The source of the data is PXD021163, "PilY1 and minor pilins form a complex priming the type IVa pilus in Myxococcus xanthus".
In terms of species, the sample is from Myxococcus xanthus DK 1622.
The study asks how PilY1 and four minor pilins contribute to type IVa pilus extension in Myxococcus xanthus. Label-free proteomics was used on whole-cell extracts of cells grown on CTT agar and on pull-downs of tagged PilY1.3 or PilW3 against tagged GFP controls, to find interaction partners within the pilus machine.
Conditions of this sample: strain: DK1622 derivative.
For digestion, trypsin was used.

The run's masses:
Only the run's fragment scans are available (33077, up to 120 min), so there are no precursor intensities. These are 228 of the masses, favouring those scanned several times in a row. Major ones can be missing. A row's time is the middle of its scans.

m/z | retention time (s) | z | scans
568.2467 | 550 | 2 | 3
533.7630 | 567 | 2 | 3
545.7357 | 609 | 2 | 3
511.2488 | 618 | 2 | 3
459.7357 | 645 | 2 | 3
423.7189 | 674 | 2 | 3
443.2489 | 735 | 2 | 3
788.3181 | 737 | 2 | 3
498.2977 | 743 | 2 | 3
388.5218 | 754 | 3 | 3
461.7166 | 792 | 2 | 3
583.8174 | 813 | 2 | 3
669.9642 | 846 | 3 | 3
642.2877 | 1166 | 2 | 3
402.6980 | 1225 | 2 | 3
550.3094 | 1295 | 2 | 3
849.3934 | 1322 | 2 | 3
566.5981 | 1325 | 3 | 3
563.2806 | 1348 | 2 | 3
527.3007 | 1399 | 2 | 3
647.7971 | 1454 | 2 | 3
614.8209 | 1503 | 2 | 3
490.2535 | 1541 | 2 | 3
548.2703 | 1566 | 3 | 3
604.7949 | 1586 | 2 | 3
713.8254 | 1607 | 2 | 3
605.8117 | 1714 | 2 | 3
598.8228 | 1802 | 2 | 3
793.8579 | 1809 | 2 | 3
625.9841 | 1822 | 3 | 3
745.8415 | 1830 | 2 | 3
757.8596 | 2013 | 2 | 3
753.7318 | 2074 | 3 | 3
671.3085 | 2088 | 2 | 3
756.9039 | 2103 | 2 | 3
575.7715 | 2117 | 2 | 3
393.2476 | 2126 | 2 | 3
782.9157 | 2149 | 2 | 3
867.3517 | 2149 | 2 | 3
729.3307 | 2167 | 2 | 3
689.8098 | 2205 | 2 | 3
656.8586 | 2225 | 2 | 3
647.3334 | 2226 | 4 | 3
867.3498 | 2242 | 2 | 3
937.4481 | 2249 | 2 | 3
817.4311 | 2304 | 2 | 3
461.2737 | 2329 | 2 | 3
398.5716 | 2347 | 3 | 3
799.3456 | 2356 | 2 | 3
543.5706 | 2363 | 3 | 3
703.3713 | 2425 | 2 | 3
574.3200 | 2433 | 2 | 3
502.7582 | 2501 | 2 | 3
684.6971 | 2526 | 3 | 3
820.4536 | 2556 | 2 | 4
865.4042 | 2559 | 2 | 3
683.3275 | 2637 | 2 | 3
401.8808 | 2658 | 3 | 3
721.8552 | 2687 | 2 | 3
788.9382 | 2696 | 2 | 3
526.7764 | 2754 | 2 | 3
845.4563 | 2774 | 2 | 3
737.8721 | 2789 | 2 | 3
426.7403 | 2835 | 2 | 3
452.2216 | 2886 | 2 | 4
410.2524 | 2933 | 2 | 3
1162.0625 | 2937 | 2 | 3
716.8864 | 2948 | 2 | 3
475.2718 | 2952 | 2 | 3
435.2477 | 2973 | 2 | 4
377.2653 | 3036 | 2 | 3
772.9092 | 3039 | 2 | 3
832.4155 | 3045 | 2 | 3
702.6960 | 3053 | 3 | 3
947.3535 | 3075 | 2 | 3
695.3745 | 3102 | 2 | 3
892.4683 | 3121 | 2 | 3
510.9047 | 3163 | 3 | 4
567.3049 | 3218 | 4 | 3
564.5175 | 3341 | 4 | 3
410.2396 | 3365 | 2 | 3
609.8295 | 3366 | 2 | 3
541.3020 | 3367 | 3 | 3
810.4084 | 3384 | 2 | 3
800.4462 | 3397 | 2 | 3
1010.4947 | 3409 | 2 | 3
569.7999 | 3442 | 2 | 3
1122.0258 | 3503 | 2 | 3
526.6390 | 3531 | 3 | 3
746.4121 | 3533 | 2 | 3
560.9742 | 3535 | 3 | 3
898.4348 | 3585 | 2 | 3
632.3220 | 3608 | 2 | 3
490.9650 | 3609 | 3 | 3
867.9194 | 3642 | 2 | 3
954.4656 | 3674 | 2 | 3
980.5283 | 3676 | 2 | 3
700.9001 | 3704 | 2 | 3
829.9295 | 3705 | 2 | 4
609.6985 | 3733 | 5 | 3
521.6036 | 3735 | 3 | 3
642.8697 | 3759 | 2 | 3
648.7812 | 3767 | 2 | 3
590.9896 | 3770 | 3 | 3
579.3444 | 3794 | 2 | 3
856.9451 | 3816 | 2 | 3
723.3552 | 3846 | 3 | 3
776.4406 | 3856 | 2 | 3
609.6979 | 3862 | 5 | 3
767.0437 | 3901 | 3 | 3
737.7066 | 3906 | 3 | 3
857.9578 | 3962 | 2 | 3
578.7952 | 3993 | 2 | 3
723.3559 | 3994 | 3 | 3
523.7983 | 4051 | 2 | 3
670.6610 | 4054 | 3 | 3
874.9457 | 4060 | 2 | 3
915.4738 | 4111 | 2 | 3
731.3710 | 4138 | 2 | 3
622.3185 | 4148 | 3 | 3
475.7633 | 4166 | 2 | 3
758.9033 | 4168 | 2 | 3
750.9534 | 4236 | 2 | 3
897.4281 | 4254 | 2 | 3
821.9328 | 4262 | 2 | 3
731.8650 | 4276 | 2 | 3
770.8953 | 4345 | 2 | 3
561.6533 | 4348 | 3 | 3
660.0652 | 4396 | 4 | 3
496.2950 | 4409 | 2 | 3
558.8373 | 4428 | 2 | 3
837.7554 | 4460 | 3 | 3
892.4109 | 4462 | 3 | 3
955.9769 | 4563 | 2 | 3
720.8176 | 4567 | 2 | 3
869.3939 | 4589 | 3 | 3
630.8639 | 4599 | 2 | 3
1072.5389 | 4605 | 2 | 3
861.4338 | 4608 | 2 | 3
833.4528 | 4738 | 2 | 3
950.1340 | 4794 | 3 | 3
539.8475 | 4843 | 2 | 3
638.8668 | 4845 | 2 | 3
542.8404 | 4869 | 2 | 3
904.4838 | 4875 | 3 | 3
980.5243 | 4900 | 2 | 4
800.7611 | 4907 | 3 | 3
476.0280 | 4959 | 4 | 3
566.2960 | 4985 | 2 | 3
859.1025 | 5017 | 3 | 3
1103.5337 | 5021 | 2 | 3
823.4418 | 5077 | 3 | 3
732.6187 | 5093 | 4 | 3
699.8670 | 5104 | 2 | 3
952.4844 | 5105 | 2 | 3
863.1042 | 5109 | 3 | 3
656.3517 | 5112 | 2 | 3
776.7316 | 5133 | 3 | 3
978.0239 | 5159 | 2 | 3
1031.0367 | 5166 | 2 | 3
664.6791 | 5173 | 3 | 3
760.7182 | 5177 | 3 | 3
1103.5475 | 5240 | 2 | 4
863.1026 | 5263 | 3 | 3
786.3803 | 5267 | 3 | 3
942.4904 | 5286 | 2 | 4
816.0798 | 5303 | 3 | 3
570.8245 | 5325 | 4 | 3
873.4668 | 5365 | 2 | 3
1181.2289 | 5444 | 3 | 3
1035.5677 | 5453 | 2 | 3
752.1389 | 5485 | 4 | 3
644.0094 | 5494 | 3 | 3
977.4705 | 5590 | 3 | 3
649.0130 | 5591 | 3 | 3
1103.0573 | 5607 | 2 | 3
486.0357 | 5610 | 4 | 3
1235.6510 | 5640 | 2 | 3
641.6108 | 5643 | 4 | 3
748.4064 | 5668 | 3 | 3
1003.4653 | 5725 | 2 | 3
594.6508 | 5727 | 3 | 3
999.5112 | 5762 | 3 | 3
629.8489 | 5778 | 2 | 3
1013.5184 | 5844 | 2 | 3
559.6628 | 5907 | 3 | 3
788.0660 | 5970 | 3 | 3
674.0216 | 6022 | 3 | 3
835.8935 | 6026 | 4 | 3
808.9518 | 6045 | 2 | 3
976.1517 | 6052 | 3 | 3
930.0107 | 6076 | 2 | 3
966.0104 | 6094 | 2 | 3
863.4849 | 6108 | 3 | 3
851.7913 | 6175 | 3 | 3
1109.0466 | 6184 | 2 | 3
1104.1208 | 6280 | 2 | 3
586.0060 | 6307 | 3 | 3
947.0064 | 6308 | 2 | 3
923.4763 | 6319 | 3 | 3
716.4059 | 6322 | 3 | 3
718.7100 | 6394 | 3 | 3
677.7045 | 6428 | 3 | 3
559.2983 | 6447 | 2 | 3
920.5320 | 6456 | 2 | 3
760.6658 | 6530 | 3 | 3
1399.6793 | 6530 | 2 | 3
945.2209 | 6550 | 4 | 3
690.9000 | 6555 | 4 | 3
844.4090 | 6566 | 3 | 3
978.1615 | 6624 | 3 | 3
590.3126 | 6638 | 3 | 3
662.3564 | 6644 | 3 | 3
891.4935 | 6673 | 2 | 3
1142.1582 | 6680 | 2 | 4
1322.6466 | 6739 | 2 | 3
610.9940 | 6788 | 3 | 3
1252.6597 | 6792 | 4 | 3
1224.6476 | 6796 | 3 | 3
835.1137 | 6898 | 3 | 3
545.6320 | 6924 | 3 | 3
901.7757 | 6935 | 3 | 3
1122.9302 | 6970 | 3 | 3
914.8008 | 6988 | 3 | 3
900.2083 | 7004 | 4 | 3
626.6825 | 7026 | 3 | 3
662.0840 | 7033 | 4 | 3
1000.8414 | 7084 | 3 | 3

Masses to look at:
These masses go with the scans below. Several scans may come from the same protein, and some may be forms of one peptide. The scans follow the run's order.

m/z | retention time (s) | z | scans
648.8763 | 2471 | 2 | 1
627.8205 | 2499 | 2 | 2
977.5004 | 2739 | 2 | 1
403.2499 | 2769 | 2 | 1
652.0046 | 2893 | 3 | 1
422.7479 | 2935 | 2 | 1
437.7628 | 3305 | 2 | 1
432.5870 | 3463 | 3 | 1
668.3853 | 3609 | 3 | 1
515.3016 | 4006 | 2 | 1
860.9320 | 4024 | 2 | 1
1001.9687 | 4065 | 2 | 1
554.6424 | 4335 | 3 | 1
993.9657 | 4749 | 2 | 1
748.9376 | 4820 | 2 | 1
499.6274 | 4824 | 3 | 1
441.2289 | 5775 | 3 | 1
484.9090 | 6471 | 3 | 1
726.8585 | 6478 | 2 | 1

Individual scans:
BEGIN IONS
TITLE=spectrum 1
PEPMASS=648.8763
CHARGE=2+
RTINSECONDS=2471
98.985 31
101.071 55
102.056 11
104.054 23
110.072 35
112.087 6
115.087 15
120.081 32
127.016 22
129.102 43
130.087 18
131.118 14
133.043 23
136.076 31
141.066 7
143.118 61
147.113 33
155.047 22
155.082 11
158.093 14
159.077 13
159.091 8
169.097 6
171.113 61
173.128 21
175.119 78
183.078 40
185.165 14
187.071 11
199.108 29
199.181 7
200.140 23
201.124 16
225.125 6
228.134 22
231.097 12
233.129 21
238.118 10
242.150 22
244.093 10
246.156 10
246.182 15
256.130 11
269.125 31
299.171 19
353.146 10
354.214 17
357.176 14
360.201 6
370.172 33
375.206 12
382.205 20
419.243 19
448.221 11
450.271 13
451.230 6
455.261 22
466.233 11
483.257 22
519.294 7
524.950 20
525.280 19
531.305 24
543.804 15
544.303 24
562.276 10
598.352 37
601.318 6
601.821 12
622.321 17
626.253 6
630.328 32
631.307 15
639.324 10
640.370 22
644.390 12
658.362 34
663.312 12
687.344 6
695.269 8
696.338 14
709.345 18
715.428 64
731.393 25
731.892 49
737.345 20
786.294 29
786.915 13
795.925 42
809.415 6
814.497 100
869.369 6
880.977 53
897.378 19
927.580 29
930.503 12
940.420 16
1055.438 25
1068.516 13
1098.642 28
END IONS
Top hit: TPGNIVAIRPMK (very high)
Fragment matches:
ion	m/z
imm(M)	104.054
imm(R-NH3)	112.087
y1-H2O	129.102
y1-NH3	130.087
y1	147.113
a2	171.113
b2	199.108
a3	228.134
b3-H2O	238.118
b3	256.130
internal-PGN	269.125
b4-NH3	353.146
b4	370.172
y3	375.206
internal-PGNI	382.205
a5	455.261
b5-NH3	466.233
b5	483.257
y4	531.305
y11^2	598.352
y5	644.390
y6	715.428
y7	814.497
y8	927.580
y10	1098.642

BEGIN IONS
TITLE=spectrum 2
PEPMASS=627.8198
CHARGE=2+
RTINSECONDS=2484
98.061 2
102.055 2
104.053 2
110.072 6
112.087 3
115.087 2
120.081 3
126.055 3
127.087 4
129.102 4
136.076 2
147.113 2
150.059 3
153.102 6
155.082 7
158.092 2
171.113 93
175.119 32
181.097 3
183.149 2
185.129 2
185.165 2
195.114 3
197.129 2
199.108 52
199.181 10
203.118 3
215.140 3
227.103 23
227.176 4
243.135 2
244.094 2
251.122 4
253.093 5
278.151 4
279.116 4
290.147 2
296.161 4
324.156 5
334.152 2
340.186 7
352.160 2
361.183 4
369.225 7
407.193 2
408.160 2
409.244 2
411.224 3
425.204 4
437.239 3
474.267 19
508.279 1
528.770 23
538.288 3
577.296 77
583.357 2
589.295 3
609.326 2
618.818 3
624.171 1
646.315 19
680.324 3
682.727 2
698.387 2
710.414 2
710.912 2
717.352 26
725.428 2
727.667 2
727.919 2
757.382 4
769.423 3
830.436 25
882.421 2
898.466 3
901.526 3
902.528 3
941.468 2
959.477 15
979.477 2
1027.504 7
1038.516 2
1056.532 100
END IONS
Top hit: TPPELAGDIADR (very high)
Fragment matches:
ion	m/z
imm(E)	102.055
imm(R-NH3)	112.087
y1-NH3	158.092
a2	171.113
y1	175.119
b2-H2O	181.097
internal-LA	185.129
internal-PP	195.114
b2	199.108
internal-EL-CO	215.140
internal-PE	227.103
internal-EL	243.135
internal-AGD	244.094
b3-H2O	278.151
y2	290.147
b3	296.161
internal-PPE	324.156
internal-PEL	340.186
y3	361.183
b4-H2O	407.193
internal-PELA	411.224
b4	425.204
internal-PPEL	437.239
y4	474.267
internal-PPELA	508.279
y10^2	528.770
b5	538.288
y11^2	577.296
y5	589.295
b6	609.326
precursor-H2O^2	618.818
y6	646.315
y7	717.352
y8	830.436
y9-H2O	941.468
y9	959.477
y10-H2O	1038.516
y10	1056.532

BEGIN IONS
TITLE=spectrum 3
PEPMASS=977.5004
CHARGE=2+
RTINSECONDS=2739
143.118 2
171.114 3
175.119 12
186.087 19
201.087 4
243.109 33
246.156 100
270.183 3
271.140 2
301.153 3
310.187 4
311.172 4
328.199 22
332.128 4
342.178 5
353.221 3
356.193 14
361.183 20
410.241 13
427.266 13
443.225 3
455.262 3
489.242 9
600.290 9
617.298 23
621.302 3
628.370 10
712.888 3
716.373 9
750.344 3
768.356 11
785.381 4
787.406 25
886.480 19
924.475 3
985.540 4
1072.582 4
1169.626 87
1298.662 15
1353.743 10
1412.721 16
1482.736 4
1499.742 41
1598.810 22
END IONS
Top hit: GQGIVSNEPSVVAVQQDAR (very high)
Fragment matches:
ion	m/z
internal-GI-CO	143.118
internal-GI	171.114
y1	175.119
b2	186.087
b3	243.109
y2	246.156
internal-GIV	270.183
internal-VSN	301.153
a4	328.199
b4	356.193
y3	361.183
a5	427.266
b5	455.262
y4	489.242
y5	617.298
y6	716.373
b8-NH3	768.356
b8	785.381
y7	787.406
y8	886.480
y9	985.540
y10	1072.582
y11	1169.626
y12	1298.662
y13	1412.721
y14-NH3	1482.736
y14	1499.742
y15	1598.810

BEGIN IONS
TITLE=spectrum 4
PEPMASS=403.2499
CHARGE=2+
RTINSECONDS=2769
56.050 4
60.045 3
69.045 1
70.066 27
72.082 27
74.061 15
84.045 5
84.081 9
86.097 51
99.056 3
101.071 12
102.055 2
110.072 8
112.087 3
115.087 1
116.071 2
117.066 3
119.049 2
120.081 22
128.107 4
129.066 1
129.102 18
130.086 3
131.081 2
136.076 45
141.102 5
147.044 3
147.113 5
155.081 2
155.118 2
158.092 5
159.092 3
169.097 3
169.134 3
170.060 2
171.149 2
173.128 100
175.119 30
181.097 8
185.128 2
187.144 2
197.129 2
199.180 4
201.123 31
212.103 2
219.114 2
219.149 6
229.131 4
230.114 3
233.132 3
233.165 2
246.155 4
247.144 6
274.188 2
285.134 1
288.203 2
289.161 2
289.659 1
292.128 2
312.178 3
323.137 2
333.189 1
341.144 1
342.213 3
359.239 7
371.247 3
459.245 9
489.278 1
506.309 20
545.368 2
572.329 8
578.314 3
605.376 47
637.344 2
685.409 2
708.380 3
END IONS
Top hit: TVVFLAR (very high)
Fragment matches:
ion	m/z
imm(V)	72.082
a1	74.061
imm(L/I)	86.097
imm(R-NH3)	112.087
imm(F)	120.081
y1-NH3	158.092
a2	173.128
y1	175.119
internal-LA	185.128
b2	201.123
internal-VF-CO	219.149
y2-NH3	229.131
y2	246.155
internal-VF	247.144
y3-NH3	342.213
y3	359.239
y4-NH3	489.278
y4	506.309
y5	605.376

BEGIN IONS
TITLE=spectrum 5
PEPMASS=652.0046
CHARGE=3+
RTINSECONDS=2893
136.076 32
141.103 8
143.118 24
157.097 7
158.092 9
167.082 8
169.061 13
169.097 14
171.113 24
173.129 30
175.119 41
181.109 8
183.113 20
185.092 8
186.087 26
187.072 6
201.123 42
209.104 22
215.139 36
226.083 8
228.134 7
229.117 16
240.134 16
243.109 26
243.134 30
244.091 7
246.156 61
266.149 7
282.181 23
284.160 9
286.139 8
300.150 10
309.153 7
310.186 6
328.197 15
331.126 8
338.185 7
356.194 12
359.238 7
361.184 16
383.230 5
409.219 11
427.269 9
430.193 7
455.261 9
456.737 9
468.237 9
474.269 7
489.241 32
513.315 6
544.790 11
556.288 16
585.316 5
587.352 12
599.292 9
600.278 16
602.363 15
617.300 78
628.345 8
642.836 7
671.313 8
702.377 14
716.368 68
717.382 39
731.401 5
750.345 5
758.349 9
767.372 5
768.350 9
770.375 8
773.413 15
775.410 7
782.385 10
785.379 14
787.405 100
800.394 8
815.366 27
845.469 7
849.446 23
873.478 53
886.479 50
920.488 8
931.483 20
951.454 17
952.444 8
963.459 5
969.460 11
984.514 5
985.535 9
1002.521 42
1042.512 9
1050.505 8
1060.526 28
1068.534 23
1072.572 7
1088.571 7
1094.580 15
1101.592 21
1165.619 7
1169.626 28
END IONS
Same neutral mass as scan 3, at another charge, but 3 min later. The peaks in common include that scan's y4, y5, y6, y7, y8, y9, y10 and y11.
Top hit: GQGIVSNEPSVVAVQQDAR (very high)
Fragment matches:
ion	m/z
internal-GI-CO	143.118
internal-PS-CO	157.097
a2	158.092
internal-PS-H2O	167.082
b2-NH3	169.061
internal-GI	171.113
y1	175.119
internal-PS	185.092
b2	186.087
internal-DA	187.072
b3-NH3	226.083
internal-VQ	228.134
b3	243.109
internal-NE	244.091
y2	246.156
internal-PSV-H2O	266.149
internal-PSV	284.160
y5-H2O^2	300.150
y5^2	309.153
a4	328.197
internal-SNE	331.126
b4-H2O	338.185
b4	356.194
y3	361.184
internal-PSVV	383.230
a5	427.269
internal-VSNE	430.193
b5	455.261
y4	489.241
y11^2	585.316
y5-H2O	599.292
y5-NH3	600.278
y5	617.300
y6	716.368
b8-H2O	767.372
b8-NH3	768.350
y7-NH3	770.375
b8	785.379
y7	787.405
y8	886.479
b10-H2O	951.454
b10-NH3	952.444
b10	969.460
y9	985.535
b11	1068.534
y10	1072.572
y11	1169.626
Looks chimeric with: LEEGTADLDALR/2 at m/z 651.83, with b2 243.134, y3 359.238, y4 474.269, y5 587.352, y6 702.377, y7 773.413, y9 931.483, y10 1060.526

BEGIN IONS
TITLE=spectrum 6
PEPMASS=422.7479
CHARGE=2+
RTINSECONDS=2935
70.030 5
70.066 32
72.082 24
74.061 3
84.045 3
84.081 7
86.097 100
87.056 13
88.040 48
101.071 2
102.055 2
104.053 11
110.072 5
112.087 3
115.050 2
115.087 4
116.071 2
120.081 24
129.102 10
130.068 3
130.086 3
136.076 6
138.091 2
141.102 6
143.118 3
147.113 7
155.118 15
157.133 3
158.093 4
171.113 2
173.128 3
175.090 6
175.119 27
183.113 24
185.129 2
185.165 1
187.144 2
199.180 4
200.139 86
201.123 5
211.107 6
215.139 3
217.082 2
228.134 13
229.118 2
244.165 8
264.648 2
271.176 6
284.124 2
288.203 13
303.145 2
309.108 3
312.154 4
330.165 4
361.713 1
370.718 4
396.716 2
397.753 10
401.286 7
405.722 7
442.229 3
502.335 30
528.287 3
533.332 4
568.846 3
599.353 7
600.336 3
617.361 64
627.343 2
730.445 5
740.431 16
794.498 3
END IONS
Top hit: NLDTLLR (very high)
Fragment matches:
ion	m/z
imm(T)	74.061
imm(L/I)	86.097
a1	87.056
imm(D)	88.040
imm(R-NH3)	112.087
y1-NH3	158.093
y1	175.119
internal-TL-CO	187.144
a2	200.139
internal-LD-CO	201.123
b2-NH3	211.107
internal-TL	215.139
internal-DT	217.082
b2	228.134
internal-LD	229.118
y2-NH3	271.176
y2	288.203
internal-LDT-H2O	312.154
internal-LDT	330.165
y3	401.286
y4	502.335
y5-H2O	599.353
y5-NH3	600.336
y5	617.361
y6	730.445

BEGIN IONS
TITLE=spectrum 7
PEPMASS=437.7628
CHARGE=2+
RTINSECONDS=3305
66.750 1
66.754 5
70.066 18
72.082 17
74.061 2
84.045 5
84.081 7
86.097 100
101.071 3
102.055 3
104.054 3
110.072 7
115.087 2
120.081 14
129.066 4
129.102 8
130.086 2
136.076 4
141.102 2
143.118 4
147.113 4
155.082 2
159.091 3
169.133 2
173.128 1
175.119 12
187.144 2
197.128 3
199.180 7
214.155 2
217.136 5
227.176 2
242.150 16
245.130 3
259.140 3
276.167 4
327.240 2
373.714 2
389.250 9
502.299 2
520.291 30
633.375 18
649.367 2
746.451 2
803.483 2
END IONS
Top hit: AGLIMLTR (very high)
Fragment matches:
ion	m/z
imm(T)	74.061
imm(L/I)	86.097
a2	101.071
imm(M)	104.054
b2	129.066
y1	175.119
internal-LI-CO	199.180
a3	214.155
internal-IM-CO	217.136
internal-LI	227.176
b3	242.150
internal-IM	245.130
y2-NH3	259.140
y2	276.167
y3	389.250
y4	520.291
y5	633.375
y7	803.483

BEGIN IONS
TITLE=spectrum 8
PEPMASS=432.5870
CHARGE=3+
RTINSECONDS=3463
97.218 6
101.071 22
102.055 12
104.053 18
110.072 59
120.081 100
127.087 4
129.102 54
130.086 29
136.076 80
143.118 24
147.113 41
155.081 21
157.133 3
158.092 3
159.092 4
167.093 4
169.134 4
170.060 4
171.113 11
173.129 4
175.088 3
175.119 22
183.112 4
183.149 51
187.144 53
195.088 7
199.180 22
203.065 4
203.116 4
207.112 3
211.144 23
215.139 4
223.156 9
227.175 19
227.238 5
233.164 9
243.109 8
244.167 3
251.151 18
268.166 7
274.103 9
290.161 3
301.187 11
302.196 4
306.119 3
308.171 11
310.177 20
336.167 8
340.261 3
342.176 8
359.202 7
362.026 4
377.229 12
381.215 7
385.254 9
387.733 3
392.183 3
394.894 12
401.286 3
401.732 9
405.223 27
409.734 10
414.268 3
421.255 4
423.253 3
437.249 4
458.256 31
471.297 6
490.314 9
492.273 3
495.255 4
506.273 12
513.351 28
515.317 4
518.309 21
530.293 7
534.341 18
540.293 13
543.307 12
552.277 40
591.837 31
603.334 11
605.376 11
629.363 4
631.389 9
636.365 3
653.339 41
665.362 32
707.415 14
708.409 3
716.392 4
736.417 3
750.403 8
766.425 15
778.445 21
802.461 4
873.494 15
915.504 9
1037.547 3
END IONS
Top hit: LPGLHLIGNAYK (very high)
Fragment matches:
ion	m/z
imm(H)	110.072
y1-H2O	129.102
y1-NH3	130.086
imm(Y)	136.076
y1	147.113
a2	183.149
b2	211.144
internal-GNA	243.109
b3	268.166
internal-GLH	308.171
y2	310.177
y3	381.215
y11^3	394.894
internal-PGLH	405.223
internal-GLHL	421.255
y8^2	458.256
a5	490.314
y4	495.255
b5	518.309
y10^2	543.307
y5	552.277
y11^2	591.837
b6	631.389
y6	665.362
y7	778.445
y8	915.504

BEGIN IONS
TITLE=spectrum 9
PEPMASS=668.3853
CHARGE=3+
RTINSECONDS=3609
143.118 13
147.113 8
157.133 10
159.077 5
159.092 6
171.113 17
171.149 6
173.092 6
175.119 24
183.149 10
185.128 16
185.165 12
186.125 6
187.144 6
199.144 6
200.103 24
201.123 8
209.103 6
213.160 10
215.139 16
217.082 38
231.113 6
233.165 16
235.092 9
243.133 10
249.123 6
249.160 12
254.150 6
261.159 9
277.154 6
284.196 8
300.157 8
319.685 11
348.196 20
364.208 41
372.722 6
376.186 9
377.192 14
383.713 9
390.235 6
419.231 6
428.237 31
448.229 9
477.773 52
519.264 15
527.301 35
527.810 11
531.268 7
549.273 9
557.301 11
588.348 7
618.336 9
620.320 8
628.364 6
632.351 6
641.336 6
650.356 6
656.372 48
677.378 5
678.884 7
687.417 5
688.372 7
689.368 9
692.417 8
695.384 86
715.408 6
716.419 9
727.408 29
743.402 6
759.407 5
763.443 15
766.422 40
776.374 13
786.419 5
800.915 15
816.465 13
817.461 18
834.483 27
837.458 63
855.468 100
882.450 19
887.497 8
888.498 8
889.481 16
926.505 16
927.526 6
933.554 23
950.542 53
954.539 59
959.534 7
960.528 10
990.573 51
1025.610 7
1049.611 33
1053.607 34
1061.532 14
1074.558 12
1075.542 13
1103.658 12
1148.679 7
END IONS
Top hit: RAELSVAQVVLAAPAHATAK (very high)
Fragment matches:
ion	m/z
internal-VA-CO	143.118
y1	147.113
internal-LA-CO	157.133
internal-VA	171.113
internal-VV-CO	171.149
internal-AT	173.092
internal-LA	185.128
internal-VL-CO	185.165
internal-VV	199.144
internal-AQ	200.103
y2-NH3	201.123
internal-AH	209.103
internal-VL	213.160
internal-EL-CO	215.139
internal-EL	243.133
internal-VLA	284.196
b6-H2O^2	319.685
y7^2	348.196
b7^2	364.208
internal-APAH	377.192
y8^2	383.713
y4	390.235
y9^2	419.231
b8^2	428.237
b9^2	477.773
b5	557.301
b6	656.372
y7-H2O	677.378
y7	695.384
y15-NH3^2	715.408
b7	727.408
y8	766.422
y9	837.458
b8	855.468
y18^2	888.498
y10	950.542
b9	954.539
a10	1025.610
y11	1049.611
b10	1053.607
y12	1148.679

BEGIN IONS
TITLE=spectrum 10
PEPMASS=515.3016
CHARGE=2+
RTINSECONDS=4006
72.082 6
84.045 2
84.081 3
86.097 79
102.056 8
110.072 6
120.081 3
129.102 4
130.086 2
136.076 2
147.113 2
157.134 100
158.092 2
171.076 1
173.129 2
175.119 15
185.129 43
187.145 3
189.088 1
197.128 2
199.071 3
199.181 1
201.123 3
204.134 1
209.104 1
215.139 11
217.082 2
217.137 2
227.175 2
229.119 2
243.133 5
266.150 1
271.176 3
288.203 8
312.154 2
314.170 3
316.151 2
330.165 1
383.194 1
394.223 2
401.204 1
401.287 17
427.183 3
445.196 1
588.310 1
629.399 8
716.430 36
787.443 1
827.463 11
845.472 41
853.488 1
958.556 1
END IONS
Top hit: ALESLDILR (very high)
Fragment matches:
ion	m/z
imm(E-H2O)	84.045
imm(L/I)	86.097
imm(E)	102.056
a2	157.134
y1-NH3	158.092
internal-SL-CO	173.129
y1	175.119
b2	185.129
internal-ES-CO	189.088
internal-ES-H2O	199.071
internal-IL-CO	199.181
internal-SL	201.123
internal-LE-CO	215.139
internal-ES	217.082
internal-IL	227.175
internal-LD	229.119
internal-LE	243.133
y2-NH3	271.176
y2	288.203
internal-LES-H2O	312.154
b3	314.170
internal-SLD	316.151
internal-LES	330.165
b4-H2O	383.194
b4	401.204
y3	401.287
internal-ESLD	445.196
y5	629.399
y6	716.430
y7-H2O	827.463
y7	845.472
y8	958.556

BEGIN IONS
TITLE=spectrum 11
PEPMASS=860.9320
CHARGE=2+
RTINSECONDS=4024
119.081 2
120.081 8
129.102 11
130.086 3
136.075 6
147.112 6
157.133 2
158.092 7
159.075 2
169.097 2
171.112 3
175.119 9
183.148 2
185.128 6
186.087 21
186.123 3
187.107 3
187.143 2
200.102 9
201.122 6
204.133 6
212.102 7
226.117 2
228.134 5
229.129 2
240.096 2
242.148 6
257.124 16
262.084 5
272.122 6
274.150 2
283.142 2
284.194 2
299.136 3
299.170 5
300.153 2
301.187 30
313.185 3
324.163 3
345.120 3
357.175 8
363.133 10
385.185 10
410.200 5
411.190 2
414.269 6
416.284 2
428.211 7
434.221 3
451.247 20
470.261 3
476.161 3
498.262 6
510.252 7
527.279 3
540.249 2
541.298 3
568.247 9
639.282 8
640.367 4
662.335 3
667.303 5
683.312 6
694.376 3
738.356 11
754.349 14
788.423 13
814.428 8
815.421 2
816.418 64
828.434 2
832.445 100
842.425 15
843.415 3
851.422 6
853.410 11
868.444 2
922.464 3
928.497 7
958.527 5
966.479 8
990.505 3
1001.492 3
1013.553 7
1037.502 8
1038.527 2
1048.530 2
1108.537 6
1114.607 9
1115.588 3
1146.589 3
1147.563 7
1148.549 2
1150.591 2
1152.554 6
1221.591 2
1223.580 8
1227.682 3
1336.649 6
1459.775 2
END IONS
Top hit: NAAQLADALVAGNTSHAP (very high)
Fragment matches:
ion	m/z
a2	158.092
y2-H2O	169.097
b2	186.087
y2	187.107
a3	229.129
b3-NH3	240.096
b3	257.124
y3	324.163
b4	385.185
y4	411.190
b5	498.262
b7-NH3	667.303
y7	683.312
b8-NH3	738.356
y8	754.349
b9-NH3	851.422
y9	853.410
b9	868.444
y10	966.479
y12	1152.554
y13	1223.580
y14	1336.649

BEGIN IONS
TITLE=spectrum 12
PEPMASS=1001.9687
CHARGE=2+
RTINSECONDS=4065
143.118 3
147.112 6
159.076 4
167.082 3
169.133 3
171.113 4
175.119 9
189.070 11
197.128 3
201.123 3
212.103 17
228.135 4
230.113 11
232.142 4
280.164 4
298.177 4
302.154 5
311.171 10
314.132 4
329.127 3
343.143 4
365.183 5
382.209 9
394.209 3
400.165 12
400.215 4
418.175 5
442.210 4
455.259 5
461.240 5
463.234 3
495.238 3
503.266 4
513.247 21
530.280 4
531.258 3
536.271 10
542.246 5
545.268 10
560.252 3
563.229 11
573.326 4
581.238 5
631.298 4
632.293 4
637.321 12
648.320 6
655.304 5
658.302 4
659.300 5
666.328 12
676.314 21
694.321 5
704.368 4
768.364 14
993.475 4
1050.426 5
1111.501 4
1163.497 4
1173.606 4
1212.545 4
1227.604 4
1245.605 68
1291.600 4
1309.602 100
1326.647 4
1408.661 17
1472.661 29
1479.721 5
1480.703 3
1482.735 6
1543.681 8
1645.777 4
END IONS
Top hit: MGIGTAYPTDEVMTM(ox)EIK (high)
Fragment matches:
ion	m/z
internal-GI-CO	143.118
y1	147.112
internal-GT	159.076
internal-GI	171.113
b2	189.070
internal-GTA-H2O	212.103
internal-GIG	228.135
internal-GTA	230.113
b3	302.154
internal-PTD	314.132
b5-H2O	442.210
a6	503.266
b6-H2O	513.247
b6	531.258
y4	536.271
internal-PTDEV	542.246
y5-CH4SO	573.326
y5	637.321
y11^2	655.304
a7	666.328
b7-H2O	676.314
b7	694.321
y6-CH4SO	704.368
y6	768.364
y9	1111.501
y10	1212.545
y11-CH4SO	1245.605
y11-H2O	1291.600
y11	1309.602
y12-CH4SO	1408.661
y12	1472.661

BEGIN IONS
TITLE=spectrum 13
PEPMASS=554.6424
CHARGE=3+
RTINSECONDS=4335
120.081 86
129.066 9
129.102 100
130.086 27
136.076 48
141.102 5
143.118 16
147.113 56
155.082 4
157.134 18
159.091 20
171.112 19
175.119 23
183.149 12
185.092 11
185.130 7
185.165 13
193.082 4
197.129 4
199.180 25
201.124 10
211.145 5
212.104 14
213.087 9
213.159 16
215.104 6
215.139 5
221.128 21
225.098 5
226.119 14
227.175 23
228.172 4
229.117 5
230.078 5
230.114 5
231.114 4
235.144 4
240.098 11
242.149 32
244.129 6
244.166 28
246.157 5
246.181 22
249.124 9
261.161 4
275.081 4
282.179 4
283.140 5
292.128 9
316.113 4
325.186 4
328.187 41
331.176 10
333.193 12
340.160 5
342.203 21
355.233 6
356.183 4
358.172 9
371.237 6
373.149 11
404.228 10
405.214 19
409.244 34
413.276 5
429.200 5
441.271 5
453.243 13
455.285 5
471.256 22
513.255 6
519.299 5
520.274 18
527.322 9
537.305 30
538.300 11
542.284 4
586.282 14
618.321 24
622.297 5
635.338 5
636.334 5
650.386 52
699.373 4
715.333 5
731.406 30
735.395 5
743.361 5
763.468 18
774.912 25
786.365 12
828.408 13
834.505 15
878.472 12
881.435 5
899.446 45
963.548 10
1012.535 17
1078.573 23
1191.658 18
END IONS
Top hit: IGGDKLDEAIIQYVK (very high)
Fragment matches:
ion	m/z
y1-H2O	129.102
y1-NH3	130.086
imm(Y)	136.076
a2	143.118
y1	147.113
b2	171.112
y2-H2O	228.172
internal-GGD	230.078
y2	246.181
internal-DEA	316.113
internal-IIQ	355.233
internal-GGDK	358.172
internal-IQY	405.214
y3	409.244
internal-LDEA	429.200
b5-H2O	453.243
b5	471.256
y4-NH3	520.274
y4	537.305
y5	650.386
b7	699.373
y6	763.468
y14^2	774.912
b8	828.408
y7	834.505
b9-H2O	881.435
b9	899.446
y8	963.548
b10	1012.535
y9	1078.573
y10	1191.658

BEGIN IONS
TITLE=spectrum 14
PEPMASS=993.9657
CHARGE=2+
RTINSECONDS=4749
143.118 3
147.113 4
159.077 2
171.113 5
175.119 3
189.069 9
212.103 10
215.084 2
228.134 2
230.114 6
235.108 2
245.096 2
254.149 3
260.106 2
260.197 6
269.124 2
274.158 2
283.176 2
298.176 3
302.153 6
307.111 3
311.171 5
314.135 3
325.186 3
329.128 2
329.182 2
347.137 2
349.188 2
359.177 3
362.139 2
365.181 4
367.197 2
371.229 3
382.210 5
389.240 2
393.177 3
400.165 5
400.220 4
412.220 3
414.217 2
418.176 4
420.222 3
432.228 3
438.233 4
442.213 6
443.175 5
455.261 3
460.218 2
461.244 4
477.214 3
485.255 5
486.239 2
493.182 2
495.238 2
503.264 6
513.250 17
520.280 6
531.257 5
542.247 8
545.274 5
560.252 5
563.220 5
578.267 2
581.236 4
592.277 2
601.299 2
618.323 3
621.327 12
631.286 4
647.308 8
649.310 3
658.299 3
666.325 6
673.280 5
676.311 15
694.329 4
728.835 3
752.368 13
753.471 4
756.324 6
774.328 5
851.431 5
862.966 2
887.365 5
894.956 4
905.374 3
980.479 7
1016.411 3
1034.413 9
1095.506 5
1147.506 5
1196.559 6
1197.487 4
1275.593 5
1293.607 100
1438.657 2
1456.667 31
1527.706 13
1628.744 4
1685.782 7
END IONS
Against scan 12, this peptide measures about 16.01 Da lighter. Shared peaks include scan 12's b2, b3, b6, b7 and y1. Moved by the same mass: scan 12's y5 to 621.327, y6 to 752.368, y9 to 1095.506, y10 to 1196.559, y11 to 1293.607.
Top hit: MGIGTAYPTDEVMTMEIK (very high)
Fragment matches:
ion	m/z
internal-GI-CO	143.118
y1	147.113
internal-GT	159.077
internal-GI	171.113
b2	189.069
internal-GTA-H2O	212.103
internal-GIG	228.134
internal-GTA	230.114
internal-AY	235.108
y2	260.197
a3	274.158
b3	302.153
internal-PTD	314.135
internal-GIGT	329.182
b4	359.177
internal-TME	362.139
y3-H2O	371.229
y3	389.240
internal-GTAY	393.177
a5	432.228
b5-H2O	442.213
internal-PTDE	443.175
b5	460.218
internal-MTME	493.182
a6	503.264
b6-H2O	513.250
y4	520.280
b6	531.257
internal-PTDEV	542.247
y5	621.327
y11^2	647.308
a7	666.325
b7-H2O	676.311
b7	694.329
y12^2	728.835
y6	752.368
y7	851.431
y8	980.479
y9	1095.506
y10	1196.559
y11-H2O	1275.593
y11	1293.607
y12-H2O	1438.657
y12	1456.667
y13	1527.706
y14	1628.744
y15	1685.782

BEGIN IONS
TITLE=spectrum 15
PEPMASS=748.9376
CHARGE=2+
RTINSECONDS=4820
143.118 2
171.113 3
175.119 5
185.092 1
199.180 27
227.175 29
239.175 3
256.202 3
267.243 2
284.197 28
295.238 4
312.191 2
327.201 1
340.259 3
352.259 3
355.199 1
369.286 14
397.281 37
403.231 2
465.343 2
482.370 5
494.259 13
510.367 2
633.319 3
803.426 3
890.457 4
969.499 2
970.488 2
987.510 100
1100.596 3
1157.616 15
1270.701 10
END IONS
Top hit: IIIGIPSGITEVER (very high)
Fragment matches:
ion	m/z
internal-IG-CO	143.118
internal-IG	171.113
y1	175.119
internal-PS	185.092
a2	199.180
b2	227.175
internal-IIG	284.197
b3	340.259
internal-GIPS	355.199
a4	369.286
b4	397.281
y3	403.231
a5	482.370
y9^2	494.259
b5	510.367
y5	633.319
y7	803.426
y8	890.457
y9-H2O	969.499
y9-NH3	970.488
y9	987.510
y10	1100.596
y11	1157.616
y12	1270.701

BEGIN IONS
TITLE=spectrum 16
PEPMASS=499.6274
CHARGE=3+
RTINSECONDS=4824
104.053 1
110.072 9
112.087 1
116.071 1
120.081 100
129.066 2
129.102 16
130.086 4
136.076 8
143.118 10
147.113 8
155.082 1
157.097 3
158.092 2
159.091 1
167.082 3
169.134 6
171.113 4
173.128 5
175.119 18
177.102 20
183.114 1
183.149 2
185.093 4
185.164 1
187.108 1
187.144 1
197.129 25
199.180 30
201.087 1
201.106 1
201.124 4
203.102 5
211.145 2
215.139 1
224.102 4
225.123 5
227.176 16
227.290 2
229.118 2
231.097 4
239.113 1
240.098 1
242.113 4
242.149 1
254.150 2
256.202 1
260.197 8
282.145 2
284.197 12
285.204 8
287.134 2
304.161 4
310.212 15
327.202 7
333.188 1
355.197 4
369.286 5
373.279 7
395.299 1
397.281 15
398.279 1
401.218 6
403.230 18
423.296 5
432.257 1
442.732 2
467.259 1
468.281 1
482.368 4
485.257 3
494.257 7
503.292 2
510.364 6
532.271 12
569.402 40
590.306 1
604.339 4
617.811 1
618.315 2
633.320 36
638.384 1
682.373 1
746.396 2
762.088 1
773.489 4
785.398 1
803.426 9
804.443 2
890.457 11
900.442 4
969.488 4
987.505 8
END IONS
Same neutral mass as scan 15, at another charge and at about the same time. Recurring here: that scan's b5, y1, y3, y5, y7, y8, y9 and y9^2.
Top hit: IIIGIPSGITEVER (very high)
Fragment matches:
ion	m/z
imm(R-NH3)	112.087
y1-NH3	158.092
y1	175.119
a2	199.180
internal-PSG-H2O	224.102
b2	227.176
internal-PSG	242.113
internal-IIG	284.197
y2-NH3	287.134
y2	304.161
internal-GIPS	355.197
a4	369.286
b4	397.281
y3	403.230
a5	482.368
y9-H2O^2	485.257
y9^2	494.257
b5	510.364
y4	532.271
y5	633.320
y7	803.426
y8	890.457
y9	987.505

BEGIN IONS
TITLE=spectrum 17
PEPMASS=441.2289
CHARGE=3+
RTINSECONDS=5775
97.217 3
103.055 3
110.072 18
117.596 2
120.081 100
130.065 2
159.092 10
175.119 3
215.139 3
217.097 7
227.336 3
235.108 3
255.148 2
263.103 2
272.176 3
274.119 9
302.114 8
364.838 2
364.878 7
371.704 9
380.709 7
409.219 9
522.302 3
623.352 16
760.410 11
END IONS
Top hit: FDWLHTLFSR (very high)
Fragment matches:
ion	m/z
imm(H)	110.072
imm(F)	120.081
imm(W)	159.092
y1	175.119
internal-TL	215.139
a2	235.108
b2	263.103
internal-DW-CO	274.119
internal-DW	302.114
y6-H2O^2	371.704
y6^2	380.709
y3	409.219
y4	522.302
y5	623.352
y6	760.410

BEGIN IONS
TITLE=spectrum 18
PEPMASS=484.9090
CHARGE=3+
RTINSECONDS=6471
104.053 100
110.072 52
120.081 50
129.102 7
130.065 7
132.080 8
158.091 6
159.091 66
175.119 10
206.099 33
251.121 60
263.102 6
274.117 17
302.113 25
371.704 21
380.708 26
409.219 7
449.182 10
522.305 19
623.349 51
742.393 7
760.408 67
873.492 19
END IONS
Compared with scan 17, this peptide measures about 131.04 Da heavier. Shared peaks include scan 17's y1, y3, y4, y5, y6 and y6^2.
Top hit: MFDWLHTLFSR (very high)
Fragment matches:
ion	m/z
imm(M)	104.053
imm(H)	110.072
imm(F)	120.081
y1-NH3	158.091
imm(W)	159.091
y1	175.119
a2	251.121
internal-FD	263.102
internal-DW-CO	274.117
internal-DW	302.113
y6-H2O^2	371.704
y6^2	380.708
y3	409.219
internal-FDW	449.182
y4	522.305
y5	623.349
y6-H2O	742.393
y6	760.408
y7	873.492

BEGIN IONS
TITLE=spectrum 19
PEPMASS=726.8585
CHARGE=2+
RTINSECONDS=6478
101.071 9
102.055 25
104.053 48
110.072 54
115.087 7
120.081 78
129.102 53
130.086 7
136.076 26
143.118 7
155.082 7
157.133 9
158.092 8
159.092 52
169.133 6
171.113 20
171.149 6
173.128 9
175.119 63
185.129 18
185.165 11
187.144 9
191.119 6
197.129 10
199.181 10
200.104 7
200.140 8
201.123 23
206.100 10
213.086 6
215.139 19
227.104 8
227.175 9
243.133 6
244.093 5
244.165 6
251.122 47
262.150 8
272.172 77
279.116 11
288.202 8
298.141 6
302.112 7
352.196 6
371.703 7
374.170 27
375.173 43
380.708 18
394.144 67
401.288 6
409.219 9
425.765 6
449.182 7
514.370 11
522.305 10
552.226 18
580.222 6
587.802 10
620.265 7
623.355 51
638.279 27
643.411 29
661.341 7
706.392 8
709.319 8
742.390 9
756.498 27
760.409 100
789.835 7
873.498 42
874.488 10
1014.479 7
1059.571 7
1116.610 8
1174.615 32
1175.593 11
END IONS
The same neutral mass as scan 18, at another charge and at about the same time. Shared peaks include that scan's y1, y3, y4, y5, y6, y6^2 and y7.
Top hit: MFDWLHTLFSR (very high)
Fragment matches:
ion	m/z
imm(M)	104.053
imm(H)	110.072
imm(F)	120.081
y1-NH3	158.092
imm(W)	159.092
y1	175.119
internal-TL-CO	187.144
internal-TL-H2O	197.129
internal-TL	215.139
a2	251.122
y2	262.150
b2	279.116
internal-DW	302.112
internal-LHT	352.196
y6-H2O^2	371.703
y6^2	380.708
b3	394.144
y3	409.219
internal-FDW	449.182
y4	522.305
a4	552.226
b4	580.222
y9^2	587.802
y5	623.355
y10^2	661.341
y6-H2O	742.390
y6	760.409
y7	873.498
y8	1059.571
y9	1174.615

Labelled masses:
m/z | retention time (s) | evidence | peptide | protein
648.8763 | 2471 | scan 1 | TPGNIVAIRPMK | mreB
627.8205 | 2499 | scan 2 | TPPELAGDIADR | mreB
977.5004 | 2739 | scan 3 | GQGIVSNEPSVVAVQQDAR | mreB
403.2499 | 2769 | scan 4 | TVVFLAR | Oxidoreductase, short chain dehydrogenase/reductase family (Q1CX79)
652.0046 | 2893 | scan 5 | GQGIVSNEPSVVAVQQDAR | mreB
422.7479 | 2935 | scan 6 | NLDTLLR | mreB
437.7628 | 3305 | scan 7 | AGLIMLTR | Oxidoreductase, short chain dehydrogenase/reductase family (Q1CX79)
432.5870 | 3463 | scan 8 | LPGLHLIGNAYK | pgoX
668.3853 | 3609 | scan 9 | RAELSVAQVVLAAPAHATAK | pgoX
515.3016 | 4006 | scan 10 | ALESLDILR | mreB
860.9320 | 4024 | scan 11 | NAAQLADALVAGNTSHAP | pgoX
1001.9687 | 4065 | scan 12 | MGIGTAYPTDEVMTM(ox)EIK | mreB
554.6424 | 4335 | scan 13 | IGGDKLDEAIIQYVK | mreB
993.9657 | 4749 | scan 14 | MGIGTAYPTDEVMTMEIK | mreB
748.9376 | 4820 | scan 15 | IIIGIPSGITEVER | mreB
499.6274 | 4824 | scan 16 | IIIGIPSGITEVER | mreB
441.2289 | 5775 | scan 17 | FDWLHTLFSR | mreB
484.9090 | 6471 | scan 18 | MFDWLHTLFSR | mreB
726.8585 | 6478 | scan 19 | MFDWLHTLFSR | mreB

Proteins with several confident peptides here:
- Scans 1, 2, 3, 5, 6, 10, 12, 13, 14, 15, 16, 17, 18 and 19: 10 peptides of Cell shape-determining protein MreB (mreB, A0A7Y4M679). These scans cover residues 1-11, 28-46, 65-76, 108-121, 187-201, 218-235, 276-287, 300-306 and 330-338 of its 344 residues.
- Scans 4 and 7: 2 peptides of Oxidoreductase, short chain dehydrogenase/reductase family (MXAN_6879, Q1CX79). These scans cover residues 159-166 and 218-224 of its 244 residues.
- Scans 8, 9 and 11: 3 peptides of Protoporphyrinogen oxidase (pgoX, P56601). These scans cover residues 271-290, 433-444 and 454-471 of its 471 residues.